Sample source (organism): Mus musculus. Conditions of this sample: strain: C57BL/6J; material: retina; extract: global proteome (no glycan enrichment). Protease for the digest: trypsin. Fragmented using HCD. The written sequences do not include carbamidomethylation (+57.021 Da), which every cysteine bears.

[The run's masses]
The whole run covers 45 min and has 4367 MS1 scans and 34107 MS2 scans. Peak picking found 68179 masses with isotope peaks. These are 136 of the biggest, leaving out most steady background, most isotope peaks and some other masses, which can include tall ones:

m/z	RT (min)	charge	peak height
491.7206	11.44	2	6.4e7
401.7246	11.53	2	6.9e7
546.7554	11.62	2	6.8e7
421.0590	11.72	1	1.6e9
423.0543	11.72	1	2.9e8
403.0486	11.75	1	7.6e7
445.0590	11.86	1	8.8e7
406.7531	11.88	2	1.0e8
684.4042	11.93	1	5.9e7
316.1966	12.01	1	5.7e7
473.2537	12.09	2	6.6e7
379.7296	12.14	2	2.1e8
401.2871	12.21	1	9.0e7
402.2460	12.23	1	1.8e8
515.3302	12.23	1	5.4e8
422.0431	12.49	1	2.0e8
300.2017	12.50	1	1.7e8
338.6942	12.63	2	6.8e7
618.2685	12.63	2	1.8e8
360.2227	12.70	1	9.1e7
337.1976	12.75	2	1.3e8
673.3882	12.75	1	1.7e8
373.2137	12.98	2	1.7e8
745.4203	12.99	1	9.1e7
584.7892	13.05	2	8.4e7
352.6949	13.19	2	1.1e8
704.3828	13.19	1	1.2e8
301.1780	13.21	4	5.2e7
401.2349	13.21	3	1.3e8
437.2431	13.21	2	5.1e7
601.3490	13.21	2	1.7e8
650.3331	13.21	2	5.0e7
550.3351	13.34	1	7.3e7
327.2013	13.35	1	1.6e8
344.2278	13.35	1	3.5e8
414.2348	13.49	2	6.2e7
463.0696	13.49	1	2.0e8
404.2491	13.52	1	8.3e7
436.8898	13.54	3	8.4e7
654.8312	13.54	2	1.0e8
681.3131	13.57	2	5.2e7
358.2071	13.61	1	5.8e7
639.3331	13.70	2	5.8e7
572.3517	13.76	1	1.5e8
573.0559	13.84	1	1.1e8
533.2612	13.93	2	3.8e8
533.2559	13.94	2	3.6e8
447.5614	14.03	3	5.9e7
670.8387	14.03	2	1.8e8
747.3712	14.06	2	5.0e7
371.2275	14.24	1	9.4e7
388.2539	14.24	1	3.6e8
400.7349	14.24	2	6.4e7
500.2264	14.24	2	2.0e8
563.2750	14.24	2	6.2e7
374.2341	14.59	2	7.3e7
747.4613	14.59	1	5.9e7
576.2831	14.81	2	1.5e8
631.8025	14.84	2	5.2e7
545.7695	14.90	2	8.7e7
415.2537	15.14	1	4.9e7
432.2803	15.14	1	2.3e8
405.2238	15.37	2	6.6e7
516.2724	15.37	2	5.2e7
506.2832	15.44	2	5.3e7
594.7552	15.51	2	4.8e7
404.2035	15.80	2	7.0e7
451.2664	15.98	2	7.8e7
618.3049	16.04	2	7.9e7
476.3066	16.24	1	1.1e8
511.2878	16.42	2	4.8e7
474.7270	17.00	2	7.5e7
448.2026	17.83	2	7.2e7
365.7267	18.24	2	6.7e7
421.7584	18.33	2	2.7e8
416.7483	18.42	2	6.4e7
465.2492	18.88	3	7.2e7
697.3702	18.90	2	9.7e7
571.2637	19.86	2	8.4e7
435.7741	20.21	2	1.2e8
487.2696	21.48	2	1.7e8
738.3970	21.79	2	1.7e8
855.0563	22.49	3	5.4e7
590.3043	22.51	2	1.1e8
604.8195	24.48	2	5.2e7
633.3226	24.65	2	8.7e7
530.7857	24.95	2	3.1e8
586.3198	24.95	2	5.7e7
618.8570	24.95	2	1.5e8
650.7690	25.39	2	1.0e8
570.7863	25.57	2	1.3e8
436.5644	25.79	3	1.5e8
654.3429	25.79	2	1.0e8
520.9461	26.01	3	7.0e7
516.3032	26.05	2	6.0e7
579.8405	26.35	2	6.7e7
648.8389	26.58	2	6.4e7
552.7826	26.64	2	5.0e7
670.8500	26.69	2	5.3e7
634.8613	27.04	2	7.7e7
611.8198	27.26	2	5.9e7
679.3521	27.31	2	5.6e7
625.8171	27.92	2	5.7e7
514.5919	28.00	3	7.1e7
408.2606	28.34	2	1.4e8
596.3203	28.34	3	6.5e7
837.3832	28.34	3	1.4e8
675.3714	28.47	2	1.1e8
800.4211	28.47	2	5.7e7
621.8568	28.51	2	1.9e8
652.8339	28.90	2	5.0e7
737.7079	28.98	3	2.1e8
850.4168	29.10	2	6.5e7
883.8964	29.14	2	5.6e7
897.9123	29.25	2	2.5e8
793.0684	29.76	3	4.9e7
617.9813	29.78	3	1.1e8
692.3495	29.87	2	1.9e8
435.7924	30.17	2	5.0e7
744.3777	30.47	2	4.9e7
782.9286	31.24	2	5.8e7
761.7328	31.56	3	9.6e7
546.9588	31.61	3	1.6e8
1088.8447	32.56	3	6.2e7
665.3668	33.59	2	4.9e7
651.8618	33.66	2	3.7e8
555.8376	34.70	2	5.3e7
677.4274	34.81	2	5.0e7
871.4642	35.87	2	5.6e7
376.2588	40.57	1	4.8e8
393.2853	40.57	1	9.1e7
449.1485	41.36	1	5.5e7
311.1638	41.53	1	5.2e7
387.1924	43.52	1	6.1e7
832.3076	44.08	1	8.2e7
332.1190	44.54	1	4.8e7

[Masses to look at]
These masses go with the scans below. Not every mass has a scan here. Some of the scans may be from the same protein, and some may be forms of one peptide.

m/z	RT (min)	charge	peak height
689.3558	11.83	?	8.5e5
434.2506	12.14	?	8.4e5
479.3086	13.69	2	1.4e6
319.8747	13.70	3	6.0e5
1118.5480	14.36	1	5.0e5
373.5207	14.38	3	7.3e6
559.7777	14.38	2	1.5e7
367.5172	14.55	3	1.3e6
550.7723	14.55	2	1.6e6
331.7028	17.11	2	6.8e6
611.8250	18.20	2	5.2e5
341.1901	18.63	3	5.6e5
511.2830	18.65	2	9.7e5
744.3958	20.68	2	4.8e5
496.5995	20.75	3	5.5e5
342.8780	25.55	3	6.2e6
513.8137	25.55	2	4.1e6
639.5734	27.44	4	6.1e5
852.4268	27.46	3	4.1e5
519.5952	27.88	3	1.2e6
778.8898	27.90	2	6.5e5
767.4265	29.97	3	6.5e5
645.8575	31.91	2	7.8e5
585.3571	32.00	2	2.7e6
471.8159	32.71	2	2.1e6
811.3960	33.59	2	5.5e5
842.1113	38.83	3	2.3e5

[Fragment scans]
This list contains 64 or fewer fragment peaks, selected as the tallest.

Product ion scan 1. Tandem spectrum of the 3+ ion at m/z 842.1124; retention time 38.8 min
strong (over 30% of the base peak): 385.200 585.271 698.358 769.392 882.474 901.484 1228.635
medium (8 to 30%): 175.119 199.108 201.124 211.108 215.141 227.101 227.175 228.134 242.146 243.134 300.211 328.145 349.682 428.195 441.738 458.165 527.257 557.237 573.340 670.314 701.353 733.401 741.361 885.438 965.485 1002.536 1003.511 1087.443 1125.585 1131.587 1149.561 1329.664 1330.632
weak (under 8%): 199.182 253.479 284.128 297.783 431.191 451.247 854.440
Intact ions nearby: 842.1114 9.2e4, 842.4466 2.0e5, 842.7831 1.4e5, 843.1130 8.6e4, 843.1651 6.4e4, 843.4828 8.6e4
Ranked matches:
- M(+15.99)GVE(-18.01)AVIALLEATPETPACVVSLR, 35%
Source protein: ATP-dependent 6-phosphofructokinase, platelet type (Pfkp, Q9WUA3), if the peptide is right
Ion assignments: 769.392 is b8, 1228.635 is y11, 882.474 is b9, 901.484 is y8, 585.271 is b6, 698.358 is b7, 227.101 is int(PE), 175.119 is y1, 1002.536 is y9, 199.108 is int(TP), 428.195 is int(PACV), 201.124 is int(SL), 243.134 is int(LE), 1329.664 is y12, 1131.587 is y10, 733.401 is y6, 211.108 is int(VE(-18.01)), 227.175 is int(LL), 451.247 is y8++

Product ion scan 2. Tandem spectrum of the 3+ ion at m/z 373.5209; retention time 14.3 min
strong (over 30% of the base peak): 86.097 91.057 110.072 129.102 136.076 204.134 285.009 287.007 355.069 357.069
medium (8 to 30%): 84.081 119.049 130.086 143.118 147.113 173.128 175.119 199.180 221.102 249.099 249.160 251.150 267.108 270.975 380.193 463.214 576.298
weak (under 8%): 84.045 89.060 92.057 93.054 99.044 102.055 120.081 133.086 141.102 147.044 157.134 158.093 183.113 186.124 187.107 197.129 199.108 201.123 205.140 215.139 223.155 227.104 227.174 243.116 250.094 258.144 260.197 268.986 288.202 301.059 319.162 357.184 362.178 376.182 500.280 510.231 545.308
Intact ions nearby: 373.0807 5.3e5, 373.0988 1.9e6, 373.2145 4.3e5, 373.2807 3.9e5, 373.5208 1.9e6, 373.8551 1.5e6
Ranked matches:
- YLEHLSGDGK, 99%
Source protein: ATP-dependent 6-phosphofructokinase, platelet type (Pfkp, Q9WUA3)
Ion assignments: 136.076 is immonium Y, 86.097 is immonium L/I, 129.102 is y1-H2O, 204.134 is y2, 110.072 is immonium H, 84.081 is immonium K-NH3, 147.113 is y1, 130.086 is y1-NH3, 463.214 is y5, 380.193 is int(LEH), 576.298 is y6, 249.160 is a2, 357.184 is y7++, 186.124 is y2-H2O, 376.182 is y4, 84.045 is immonium E-H2O, 187.107 is y2-NH3, 258.144 is int(LSG), 102.055 is immonium E, 319.162 is y3

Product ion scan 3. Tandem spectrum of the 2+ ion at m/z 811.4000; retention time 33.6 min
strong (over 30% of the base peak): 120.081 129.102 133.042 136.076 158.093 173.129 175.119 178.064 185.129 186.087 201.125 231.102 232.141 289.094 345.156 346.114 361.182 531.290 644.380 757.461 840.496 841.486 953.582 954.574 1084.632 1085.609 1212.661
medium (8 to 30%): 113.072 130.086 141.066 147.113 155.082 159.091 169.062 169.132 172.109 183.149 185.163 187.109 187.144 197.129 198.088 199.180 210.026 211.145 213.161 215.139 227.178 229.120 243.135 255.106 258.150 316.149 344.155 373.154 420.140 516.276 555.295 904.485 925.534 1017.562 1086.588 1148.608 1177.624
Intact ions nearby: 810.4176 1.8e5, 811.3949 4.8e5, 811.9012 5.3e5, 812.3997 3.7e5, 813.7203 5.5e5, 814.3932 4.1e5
Ranked matches:
- NACQMLM(+15.99)ILGLEGR, 98%
Source protein: Cullin-3 (Cul3, Q9JLV5)
Ion assignments: 531.290 is y5, 953.582 is y9-CH4SO, 175.119 is y1, 232.141 is y2, 840.496 is y8-CH4SO, 158.093 is a2, 133.042 is immonium C(cam), 644.380 is y6, 757.461 is y7, 346.114 is b3, 186.087 is b2, 361.182 is y3, 1017.562 is y9, 420.140 is int(CQM), 904.485 is y8, 1148.608 is y10, 169.062 is b2-NH3, 344.155 is y3-NH3

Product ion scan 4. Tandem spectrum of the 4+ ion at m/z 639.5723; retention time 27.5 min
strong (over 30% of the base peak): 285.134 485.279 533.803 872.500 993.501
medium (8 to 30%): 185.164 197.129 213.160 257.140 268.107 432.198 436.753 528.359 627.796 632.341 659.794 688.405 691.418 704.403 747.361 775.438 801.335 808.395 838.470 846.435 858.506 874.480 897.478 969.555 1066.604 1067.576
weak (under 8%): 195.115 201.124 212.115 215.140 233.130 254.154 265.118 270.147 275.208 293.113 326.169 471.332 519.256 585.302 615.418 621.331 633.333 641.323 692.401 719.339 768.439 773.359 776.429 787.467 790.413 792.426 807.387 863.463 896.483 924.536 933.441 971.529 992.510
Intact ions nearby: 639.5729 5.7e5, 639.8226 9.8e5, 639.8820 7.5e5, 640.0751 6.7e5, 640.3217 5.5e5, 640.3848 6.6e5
Ranked matches:
- (-17.03)-QLTLQHHM(+15.99)GSADLNATFYGPVKK, 90%
Source protein: Cullin-3 (Cul3, Q9JLV5)
Ion assignments: 659.794 is b12++, 691.418 is y6, 197.129 is a2, 528.359 is y5, 838.470 is y7, 773.359 is b14++, 275.208 is y2, 326.169 is b3, 471.332 is y4

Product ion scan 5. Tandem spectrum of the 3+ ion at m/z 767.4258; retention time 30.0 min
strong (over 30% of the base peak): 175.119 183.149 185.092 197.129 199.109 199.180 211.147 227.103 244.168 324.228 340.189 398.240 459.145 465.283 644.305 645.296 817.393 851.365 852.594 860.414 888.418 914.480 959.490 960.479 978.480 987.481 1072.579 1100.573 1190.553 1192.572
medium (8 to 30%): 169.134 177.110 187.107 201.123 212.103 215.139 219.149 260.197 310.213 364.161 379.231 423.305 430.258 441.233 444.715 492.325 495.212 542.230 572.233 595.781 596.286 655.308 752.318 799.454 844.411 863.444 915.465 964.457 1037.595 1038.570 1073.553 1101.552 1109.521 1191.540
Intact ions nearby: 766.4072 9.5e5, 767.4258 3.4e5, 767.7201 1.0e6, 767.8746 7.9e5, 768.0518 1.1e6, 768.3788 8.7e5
Ranked matches:
- SRPSSASSGAVLYGQPLLVSVPK, 90%
Source protein: Ubiquitin carboxyl-terminal hydrolase 4 (Usp4, P35123)
Ion assignments: 888.418 is b10, 987.481 is b11, 959.490 is a11, 244.168 is y2, 1100.573 is b12, 1072.579 is a12, 817.393 is b9, 444.715 is b10++, 430.258 is y4, 655.308 is b7-H2O

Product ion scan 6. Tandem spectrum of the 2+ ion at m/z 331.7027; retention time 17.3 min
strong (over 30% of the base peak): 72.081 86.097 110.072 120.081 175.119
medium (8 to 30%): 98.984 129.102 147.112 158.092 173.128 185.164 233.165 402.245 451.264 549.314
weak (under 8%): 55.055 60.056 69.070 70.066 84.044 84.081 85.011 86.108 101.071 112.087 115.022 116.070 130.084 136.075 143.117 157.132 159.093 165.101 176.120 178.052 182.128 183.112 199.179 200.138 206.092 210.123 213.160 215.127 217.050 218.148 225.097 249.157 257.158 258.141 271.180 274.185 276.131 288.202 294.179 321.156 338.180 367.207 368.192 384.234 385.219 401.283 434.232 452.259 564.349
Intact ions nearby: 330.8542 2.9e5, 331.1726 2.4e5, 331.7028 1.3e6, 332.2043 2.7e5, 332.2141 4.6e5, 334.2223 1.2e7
Ranked matches: no reliable match

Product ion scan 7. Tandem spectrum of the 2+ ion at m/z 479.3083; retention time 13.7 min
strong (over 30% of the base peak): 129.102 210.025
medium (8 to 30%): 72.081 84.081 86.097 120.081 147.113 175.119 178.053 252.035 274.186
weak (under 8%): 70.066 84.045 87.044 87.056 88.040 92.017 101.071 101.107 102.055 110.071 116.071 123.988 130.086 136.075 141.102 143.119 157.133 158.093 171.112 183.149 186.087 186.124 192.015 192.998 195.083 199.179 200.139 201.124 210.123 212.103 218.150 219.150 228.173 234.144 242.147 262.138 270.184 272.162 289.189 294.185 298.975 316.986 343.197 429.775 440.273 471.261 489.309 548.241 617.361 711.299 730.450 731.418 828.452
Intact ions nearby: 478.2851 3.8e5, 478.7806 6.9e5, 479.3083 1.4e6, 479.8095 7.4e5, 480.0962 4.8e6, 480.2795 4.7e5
Ranked matches:
- VKIQTVAAK, 90%
Source protein: Cullin-3 (Cul3, Q9JLV5)
Ion assignments: 129.102 is y1-H2O, 84.081 is immonium K-NH3, 86.097 is immonium L/I, 72.081 is immonium V, 147.113 is y1, 130.086 is y1-NH3, 218.150 is y2, 289.189 is y3, 730.450 is y7, 228.173 is b2, 200.139 is y2-H2O, 429.775 is y8++, 84.045 is immonium Q-NH3, 489.309 is y5, 201.124 is y2-NH3, 101.071 is immonium Q, 101.107 is immonium K, 617.361 is y6, 272.162 is y3-NH3

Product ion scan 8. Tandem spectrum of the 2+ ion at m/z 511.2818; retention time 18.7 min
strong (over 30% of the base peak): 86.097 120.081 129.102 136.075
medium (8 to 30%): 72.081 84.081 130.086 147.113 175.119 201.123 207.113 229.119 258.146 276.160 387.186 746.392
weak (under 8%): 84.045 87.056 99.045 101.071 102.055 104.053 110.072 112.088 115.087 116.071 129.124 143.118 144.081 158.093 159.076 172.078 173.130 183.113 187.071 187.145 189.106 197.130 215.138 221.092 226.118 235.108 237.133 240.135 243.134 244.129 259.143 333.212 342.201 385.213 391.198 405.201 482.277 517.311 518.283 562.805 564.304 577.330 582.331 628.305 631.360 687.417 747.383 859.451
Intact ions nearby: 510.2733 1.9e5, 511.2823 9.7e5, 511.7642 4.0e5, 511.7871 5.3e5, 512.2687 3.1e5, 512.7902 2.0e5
Ranked matches:
- FKDLIEEK, 99%
Source protein: 4'-phosphopantetheine phosphatase (Pank4, Q80YV4)
Ion assignments: 129.102 is y1-H2O, 120.081 is immonium F, 86.097 is immonium L/I, 84.081 is immonium K-NH3, 147.113 is y1, 130.086 is y1-NH3, 276.160 is y2, 387.186 is y3-H2O, 258.146 is y2-H2O, 746.392 is y6, 84.045 is immonium E-H2O, 102.055 is immonium E, 405.201 is y3, 518.283 is y4, 342.201 is int(DLI), 259.143 is b2-NH3, 631.360 is y5, 391.198 is b3, 244.129 is b4-NH3++

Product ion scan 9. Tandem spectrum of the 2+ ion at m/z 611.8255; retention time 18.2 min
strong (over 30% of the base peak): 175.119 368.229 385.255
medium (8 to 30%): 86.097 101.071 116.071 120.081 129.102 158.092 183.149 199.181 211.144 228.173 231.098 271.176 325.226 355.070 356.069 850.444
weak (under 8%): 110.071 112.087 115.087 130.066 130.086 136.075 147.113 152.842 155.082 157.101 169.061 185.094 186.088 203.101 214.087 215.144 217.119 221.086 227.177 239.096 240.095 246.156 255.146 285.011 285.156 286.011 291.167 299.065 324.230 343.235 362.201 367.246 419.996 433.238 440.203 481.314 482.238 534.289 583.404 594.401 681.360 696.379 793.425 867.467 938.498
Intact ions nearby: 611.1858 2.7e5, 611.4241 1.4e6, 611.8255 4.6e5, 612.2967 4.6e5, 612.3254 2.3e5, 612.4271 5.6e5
Ranked matches:
- VGQASVFTAASGK, 90%
Source protein: Retinitis pigmentosa 1-like 1 protein (Rp1l1, Q8CGM2)
Ion assignments: 129.102 is a2, 120.081 is immonium F, 101.071 is immonium Q, 850.444 is y9-NH3, 291.167 is y3, 147.113 is y1, 681.360 is y7, 433.238 is y5, 285.156 is b3, 362.201 is y4, 867.467 is y9, 534.289 is y6, 938.498 is y10, 130.086 is y1-NH3

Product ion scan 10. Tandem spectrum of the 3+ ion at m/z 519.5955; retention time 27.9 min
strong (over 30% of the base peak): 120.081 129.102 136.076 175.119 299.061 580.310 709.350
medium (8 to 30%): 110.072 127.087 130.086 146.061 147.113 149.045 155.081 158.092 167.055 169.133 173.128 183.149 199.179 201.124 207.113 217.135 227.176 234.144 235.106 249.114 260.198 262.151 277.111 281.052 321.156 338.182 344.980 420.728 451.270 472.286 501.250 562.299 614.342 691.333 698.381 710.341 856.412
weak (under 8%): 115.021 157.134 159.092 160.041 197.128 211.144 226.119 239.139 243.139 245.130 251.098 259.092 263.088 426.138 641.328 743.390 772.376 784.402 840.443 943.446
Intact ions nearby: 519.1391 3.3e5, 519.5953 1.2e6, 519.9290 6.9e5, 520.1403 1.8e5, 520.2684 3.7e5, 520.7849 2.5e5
Ranked matches:
- KNNSGLSFEELYR, 99%
Source protein: Cullin-3 (Cul3, Q9JLV5)
Ion assignments: 120.081 is immonium F, 175.119 is y1, 580.310 is y4, 136.076 is immonium Y, 709.350 is y5, 451.270 is y3, 338.182 is y2, 501.250 is b5, 321.156 is y2-NH3, 158.092 is y1-NH3, 856.412 is y6, 562.299 is y4-H2O, 691.333 is y5-H2O, 943.446 is y7, 226.119 is b2-NH3

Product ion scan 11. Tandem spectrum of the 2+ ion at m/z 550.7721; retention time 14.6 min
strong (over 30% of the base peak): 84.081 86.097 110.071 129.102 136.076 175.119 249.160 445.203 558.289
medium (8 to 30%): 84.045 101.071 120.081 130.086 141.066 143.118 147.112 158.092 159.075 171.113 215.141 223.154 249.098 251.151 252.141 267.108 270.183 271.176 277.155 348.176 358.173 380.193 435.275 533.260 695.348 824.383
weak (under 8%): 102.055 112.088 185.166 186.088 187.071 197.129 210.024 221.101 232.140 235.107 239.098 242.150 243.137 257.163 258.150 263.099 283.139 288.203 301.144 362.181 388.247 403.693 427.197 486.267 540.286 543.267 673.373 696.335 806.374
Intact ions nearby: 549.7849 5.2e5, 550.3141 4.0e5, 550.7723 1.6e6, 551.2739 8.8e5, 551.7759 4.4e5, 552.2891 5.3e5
Compared with scan 2, the neutral mass is about 18.01 Da lighter. The peaks in common include that scan's y1. Moved by the same mass, divided by the ion's charge: scan 2's y4 to 358.173, y5 to 445.203, y6 to 558.289, y7++ to 348.176.
Ranked matches:
- YLEHLSGD(-18.01)GK, 85%
Source protein: ATP-dependent 6-phosphofructokinase, platelet type (Pfkp, Q9WUA3)
Ion assignments: 136.076 is immonium Y, 249.160 is a2, 86.097 is immonium L/I, 445.203 is y5, 110.071 is immonium H, 129.102 is y1-H2O, 558.289 is y6, 84.081 is immonium K-NH3, 348.176 is y7++, 251.151 is int(HL), 249.098 is int(EH-H2O), 267.108 is int(EH), 277.155 is b2, 358.173 is y4, 380.193 is int(LEH), 695.348 is y7, 147.112 is y1, 84.045 is immonium E-H2O, 223.154 is int(HL-CO), 130.086 is y1-NH3, 824.383 is y8, 806.374 is y8-H2O, 102.055 is immonium E, 403.693 is y8-H2O++, 427.197 is y5-H2O, 283.139 is y3-H2O, 540.286 is y6-H2O, 362.181 is int(LEH-H2O)

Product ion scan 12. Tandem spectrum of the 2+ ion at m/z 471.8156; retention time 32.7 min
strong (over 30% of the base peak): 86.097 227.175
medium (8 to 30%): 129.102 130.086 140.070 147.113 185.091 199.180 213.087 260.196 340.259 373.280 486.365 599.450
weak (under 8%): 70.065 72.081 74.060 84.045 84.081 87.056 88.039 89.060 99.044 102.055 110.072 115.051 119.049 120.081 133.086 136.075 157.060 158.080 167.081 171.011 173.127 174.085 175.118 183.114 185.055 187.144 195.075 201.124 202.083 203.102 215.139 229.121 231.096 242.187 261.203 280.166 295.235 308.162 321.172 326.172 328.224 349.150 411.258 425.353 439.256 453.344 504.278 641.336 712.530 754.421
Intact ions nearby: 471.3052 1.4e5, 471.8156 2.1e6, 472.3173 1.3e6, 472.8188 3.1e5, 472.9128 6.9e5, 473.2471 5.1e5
Ranked matches:
- ETLLLLLK, 95%
Source protein: von Willebrand factor A domain-containing protein 5A (Vwa5a, Q99KC8)
Ion assignments: 86.097 is immonium L/I, 227.175 is int(LL), 260.196 is y2, 147.113 is y1, 340.259 is int(LLL), 199.180 is int(LL-CO), 486.365 is y4, 373.280 is y3, 129.102 is y1-H2O, 130.086 is y1-NH3, 599.450 is y5, 213.087 is b2-H2O, 84.081 is immonium K-NH3, 102.055 is a1, 187.144 is int(TL-CO), 203.102 is a2, 326.172 is b3-H2O, 84.045 is immonium E-H2O, 439.256 is b4-H2O, 242.187 is y2-H2O, 215.139 is int(TL), 453.344 is int(LLLL), 74.060 is immonium T, 231.096 is b2, 328.224 is int(TLL), 712.530 is y6

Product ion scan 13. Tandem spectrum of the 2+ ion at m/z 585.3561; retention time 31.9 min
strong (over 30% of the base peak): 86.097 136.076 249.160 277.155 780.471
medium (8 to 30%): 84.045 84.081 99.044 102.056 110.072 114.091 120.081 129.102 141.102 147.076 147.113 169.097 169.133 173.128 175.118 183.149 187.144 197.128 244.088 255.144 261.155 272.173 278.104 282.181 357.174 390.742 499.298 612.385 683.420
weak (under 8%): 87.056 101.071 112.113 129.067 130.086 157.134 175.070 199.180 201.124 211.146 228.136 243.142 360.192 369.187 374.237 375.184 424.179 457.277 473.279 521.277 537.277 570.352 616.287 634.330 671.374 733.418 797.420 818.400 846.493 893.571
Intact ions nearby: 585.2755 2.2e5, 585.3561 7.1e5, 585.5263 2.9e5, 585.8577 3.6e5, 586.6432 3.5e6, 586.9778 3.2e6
Ranked matches:
- YLLPAILNPR, 99%
Source protein: von Willebrand factor A domain-containing protein 5A (Vwa5a, Q99KC8)
Ion assignments: 86.097 is immonium L/I, 249.160 is a2, 136.076 is immonium Y, 780.471 is y7, 277.155 is b2, 169.097 is int(PA), 683.420 is y6, 175.118 is y1, 499.298 is y4, 612.385 is y5, 141.102 is int(PA-CO), 282.181 is int(LPA), 255.144 is y2-NH3, 272.173 is y2, 390.742 is y7++, 183.149 is int(LP-CO), 87.056 is immonium N, 211.146 is int(LP), 369.187 is y3-NH3, 893.571 is y8, 228.136 is int(LN)

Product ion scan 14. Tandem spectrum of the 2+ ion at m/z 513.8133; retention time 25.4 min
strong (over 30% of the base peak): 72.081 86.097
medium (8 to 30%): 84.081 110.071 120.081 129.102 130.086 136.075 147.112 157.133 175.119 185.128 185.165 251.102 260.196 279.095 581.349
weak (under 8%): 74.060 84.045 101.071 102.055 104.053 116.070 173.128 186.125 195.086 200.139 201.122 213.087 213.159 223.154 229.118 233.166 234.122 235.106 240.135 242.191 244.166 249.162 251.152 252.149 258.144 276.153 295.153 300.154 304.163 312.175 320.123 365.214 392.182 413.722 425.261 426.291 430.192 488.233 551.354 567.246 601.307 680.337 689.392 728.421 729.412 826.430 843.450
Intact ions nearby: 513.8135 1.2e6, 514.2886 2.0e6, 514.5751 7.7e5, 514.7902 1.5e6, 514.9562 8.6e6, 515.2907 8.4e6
Ranked matches:
- LAIKLPDEK, 99%
Source protein: ATP-dependent 6-phosphofructokinase, platelet type (Pfkp, Q9WUA3)
Ion assignments: 86.097 is immonium L/I, 129.102 is y1-H2O, 157.133 is a2, 147.112 is y1, 84.081 is immonium K-NH3, 130.086 is y1-NH3, 185.128 is b2, 488.233 is y4, 258.144 is y2-H2O, 276.153 is y2, 729.412 is y6, 84.045 is immonium E-H2O, 102.055 is immonium E, 365.214 is y6++

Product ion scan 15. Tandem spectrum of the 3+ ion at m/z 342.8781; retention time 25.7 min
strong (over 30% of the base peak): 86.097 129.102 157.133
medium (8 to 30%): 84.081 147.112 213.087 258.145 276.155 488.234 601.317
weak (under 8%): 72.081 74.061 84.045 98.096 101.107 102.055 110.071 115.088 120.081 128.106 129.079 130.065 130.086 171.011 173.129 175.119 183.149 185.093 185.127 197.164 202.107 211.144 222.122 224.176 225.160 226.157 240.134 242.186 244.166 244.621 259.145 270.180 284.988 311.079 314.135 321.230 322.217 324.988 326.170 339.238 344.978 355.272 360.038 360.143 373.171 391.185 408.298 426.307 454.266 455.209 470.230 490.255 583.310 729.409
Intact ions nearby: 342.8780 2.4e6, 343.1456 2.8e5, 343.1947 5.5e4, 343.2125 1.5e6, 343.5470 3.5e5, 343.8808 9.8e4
The same neutral mass as scan 14, at another charge and at about the same time. Shared peaks include scan 14's b2, y1, y2, y4 and y6.
Ranked matches:
- LAIKLPDEK, 99%
Source protein: ATP-dependent 6-phosphofructokinase, platelet type (Pfkp, Q9WUA3)
Ion assignments: 86.097 is immonium L/I, 129.102 is y1-H2O, 157.133 is a2, 84.081 is immonium K-NH3, 488.234 is y4, 258.145 is y2-H2O, 276.155 is y2, 601.317 is y5, 147.112 is y1, 213.087 is int(PD), 130.086 is y1-NH3, 185.127 is b2, 391.185 is y3, 242.186 is int(IK), 426.307 is b4, 183.149 is int(LP-CO), 729.409 is y6, 583.310 is y5-H2O, 84.045 is immonium E-H2O, 326.170 is int(LPD), 355.272 is int(IKL), 211.144 is int(LP), 454.266 is int(KLPD), 339.238 is int(KLP), 101.107 is immonium K, 185.093 is int(PD-CO), 244.621 is y4++, 408.298 is b4-H2O, 102.055 is immonium E, 74.061 is y1++, 373.171 is y3-H2O

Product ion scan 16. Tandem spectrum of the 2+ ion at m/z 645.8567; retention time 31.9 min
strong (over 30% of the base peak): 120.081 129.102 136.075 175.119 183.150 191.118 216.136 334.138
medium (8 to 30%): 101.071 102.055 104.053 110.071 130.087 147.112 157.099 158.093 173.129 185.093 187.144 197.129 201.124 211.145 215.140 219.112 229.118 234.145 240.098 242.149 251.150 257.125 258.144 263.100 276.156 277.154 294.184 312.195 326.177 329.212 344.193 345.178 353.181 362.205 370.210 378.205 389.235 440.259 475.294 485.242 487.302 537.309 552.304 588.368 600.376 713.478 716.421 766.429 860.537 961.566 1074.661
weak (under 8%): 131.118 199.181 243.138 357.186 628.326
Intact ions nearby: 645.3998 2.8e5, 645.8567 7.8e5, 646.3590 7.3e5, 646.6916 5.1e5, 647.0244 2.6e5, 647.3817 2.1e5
Ranked matches:
- AFDLQQILQSK, 99%
Source protein: Retinitis pigmentosa 1-like 1 protein (Rp1l1, Q8CGM2)
Ion assignments: 120.081 is immonium F, 129.102 is y1-H2O, 191.118 is a2, 334.138 is b3, 216.136 is y2-H2O, 147.112 is y1, 234.145 is y2, 219.112 is b2, 101.071 is immonium Q, 475.294 is y4, 362.205 is y3, 344.193 is y3-H2O, 345.178 is y3-NH3, 130.087 is y1-NH3, 588.368 is y5, 716.421 is y6, 370.210 is int(LQQ)

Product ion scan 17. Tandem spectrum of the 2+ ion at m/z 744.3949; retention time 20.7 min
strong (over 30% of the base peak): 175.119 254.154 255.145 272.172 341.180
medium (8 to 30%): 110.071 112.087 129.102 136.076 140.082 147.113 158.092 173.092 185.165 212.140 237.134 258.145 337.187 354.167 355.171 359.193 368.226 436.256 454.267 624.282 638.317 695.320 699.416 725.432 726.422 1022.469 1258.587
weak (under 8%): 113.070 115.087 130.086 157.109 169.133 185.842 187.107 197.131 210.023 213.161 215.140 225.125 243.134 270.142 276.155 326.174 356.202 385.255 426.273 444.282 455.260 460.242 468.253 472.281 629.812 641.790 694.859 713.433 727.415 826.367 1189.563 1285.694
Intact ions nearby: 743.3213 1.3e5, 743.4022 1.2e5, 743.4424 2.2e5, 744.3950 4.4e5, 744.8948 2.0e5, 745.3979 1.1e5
Ranked matches:
- VIPRPVMAGSSSMR, 99%
Source protein: von Willebrand factor A domain-containing protein 5A (Vwa5a, Q99KC8)
Ion assignments: 175.119 is y1, 1022.469 is y10, 185.165 is a2, 158.092 is y1-NH3, 1258.587 is y12-NH3, 638.317 is y12++, 695.320 is y7, 112.087 is immonium R-NH3, 624.282 is y6, 826.367 is y8, 629.812 is y12-NH3++, 213.161 is b2, 694.859 is y13++, 157.109 is y1-H2O

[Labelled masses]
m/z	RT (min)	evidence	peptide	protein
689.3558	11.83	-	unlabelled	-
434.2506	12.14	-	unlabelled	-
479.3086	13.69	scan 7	VKIQTVAAK	Cul3
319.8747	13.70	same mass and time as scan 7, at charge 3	VKIQTVAAK	Cul3
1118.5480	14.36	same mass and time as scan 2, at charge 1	YLEHLSGDGK	Pfkp
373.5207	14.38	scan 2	YLEHLSGDGK	Pfkp
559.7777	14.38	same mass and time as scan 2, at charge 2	YLEHLSGDGK	Pfkp
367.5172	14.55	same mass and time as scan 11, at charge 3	YLEHLSGD(-18.01)GK	Pfkp
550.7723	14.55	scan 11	YLEHLSGD(-18.01)GK	Pfkp
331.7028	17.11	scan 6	unlabelled	-
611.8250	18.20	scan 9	VGQASVFTAASGK	Rp1l1
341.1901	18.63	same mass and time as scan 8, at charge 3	FKDLIEEK	Pank4
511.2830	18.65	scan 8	FKDLIEEK	Pank4
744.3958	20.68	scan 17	VIPRPVMAGSSSMR	Vwa5a
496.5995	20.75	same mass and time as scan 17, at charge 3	VIPRPVMAGSSSMR	Vwa5a
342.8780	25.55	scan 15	LAIKLPDEK	Pfkp
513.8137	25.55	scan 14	LAIKLPDEK	Pfkp
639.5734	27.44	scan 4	(-17.03)-QLTLQHHM(+15.99)GSADLNATFYGPVKK	Cul3
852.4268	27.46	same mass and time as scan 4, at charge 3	(-17.03)-QLTLQHHM(+15.99)GSADLNATFYGPVKK	Cul3
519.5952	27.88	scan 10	KNNSGLSFEELYR	Cul3
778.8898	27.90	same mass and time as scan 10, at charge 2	KNNSGLSFEELYR	Cul3
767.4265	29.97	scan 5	SRPSSASSGAVLYGQPLLVSVPK	Usp4
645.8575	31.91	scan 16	AFDLQQILQSK	Rp1l1
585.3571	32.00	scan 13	YLLPAILNPR	Vwa5a
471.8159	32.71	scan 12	ETLLLLLK	Vwa5a
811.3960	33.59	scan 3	NACQMLM(+15.99)ILGLEGR	Cul3
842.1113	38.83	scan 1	M(+15.99)GVE(-18.01)AVIALLEATPETPACVVSLR (only a guess)	Pfkp, if the peptide is right

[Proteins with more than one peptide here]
- Scans 2, 11, 14 and 15: 2 peptides of ATP-dependent 6-phosphofructokinase, platelet type (Pfkp, Q9WUA3). These scans cover residues 15-24 and 396-404 of its 784 residues. Scan 1 may belong here too.
- Scans 3, 4, 7 and 10: 4 peptides of Cullin-3 (Cul3, Q9JLV5). These scans cover residues 47-59, 185-198, 547-569 and 672-680 of its 768 residues.
- Scans 9 and 16: 2 peptides of Retinitis pigmentosa 1-like 1 protein (Rp1l1, Q8CGM2). These scans cover residues 362-374 and 1560-1570 of its 1859 residues.
- Scans 12, 13 and 17: 3 peptides of von Willebrand factor A domain-containing protein 5A (Vwa5a, Q99KC8). These scans cover residues 143-152, 311-318 and 607-620 of its 793 residues.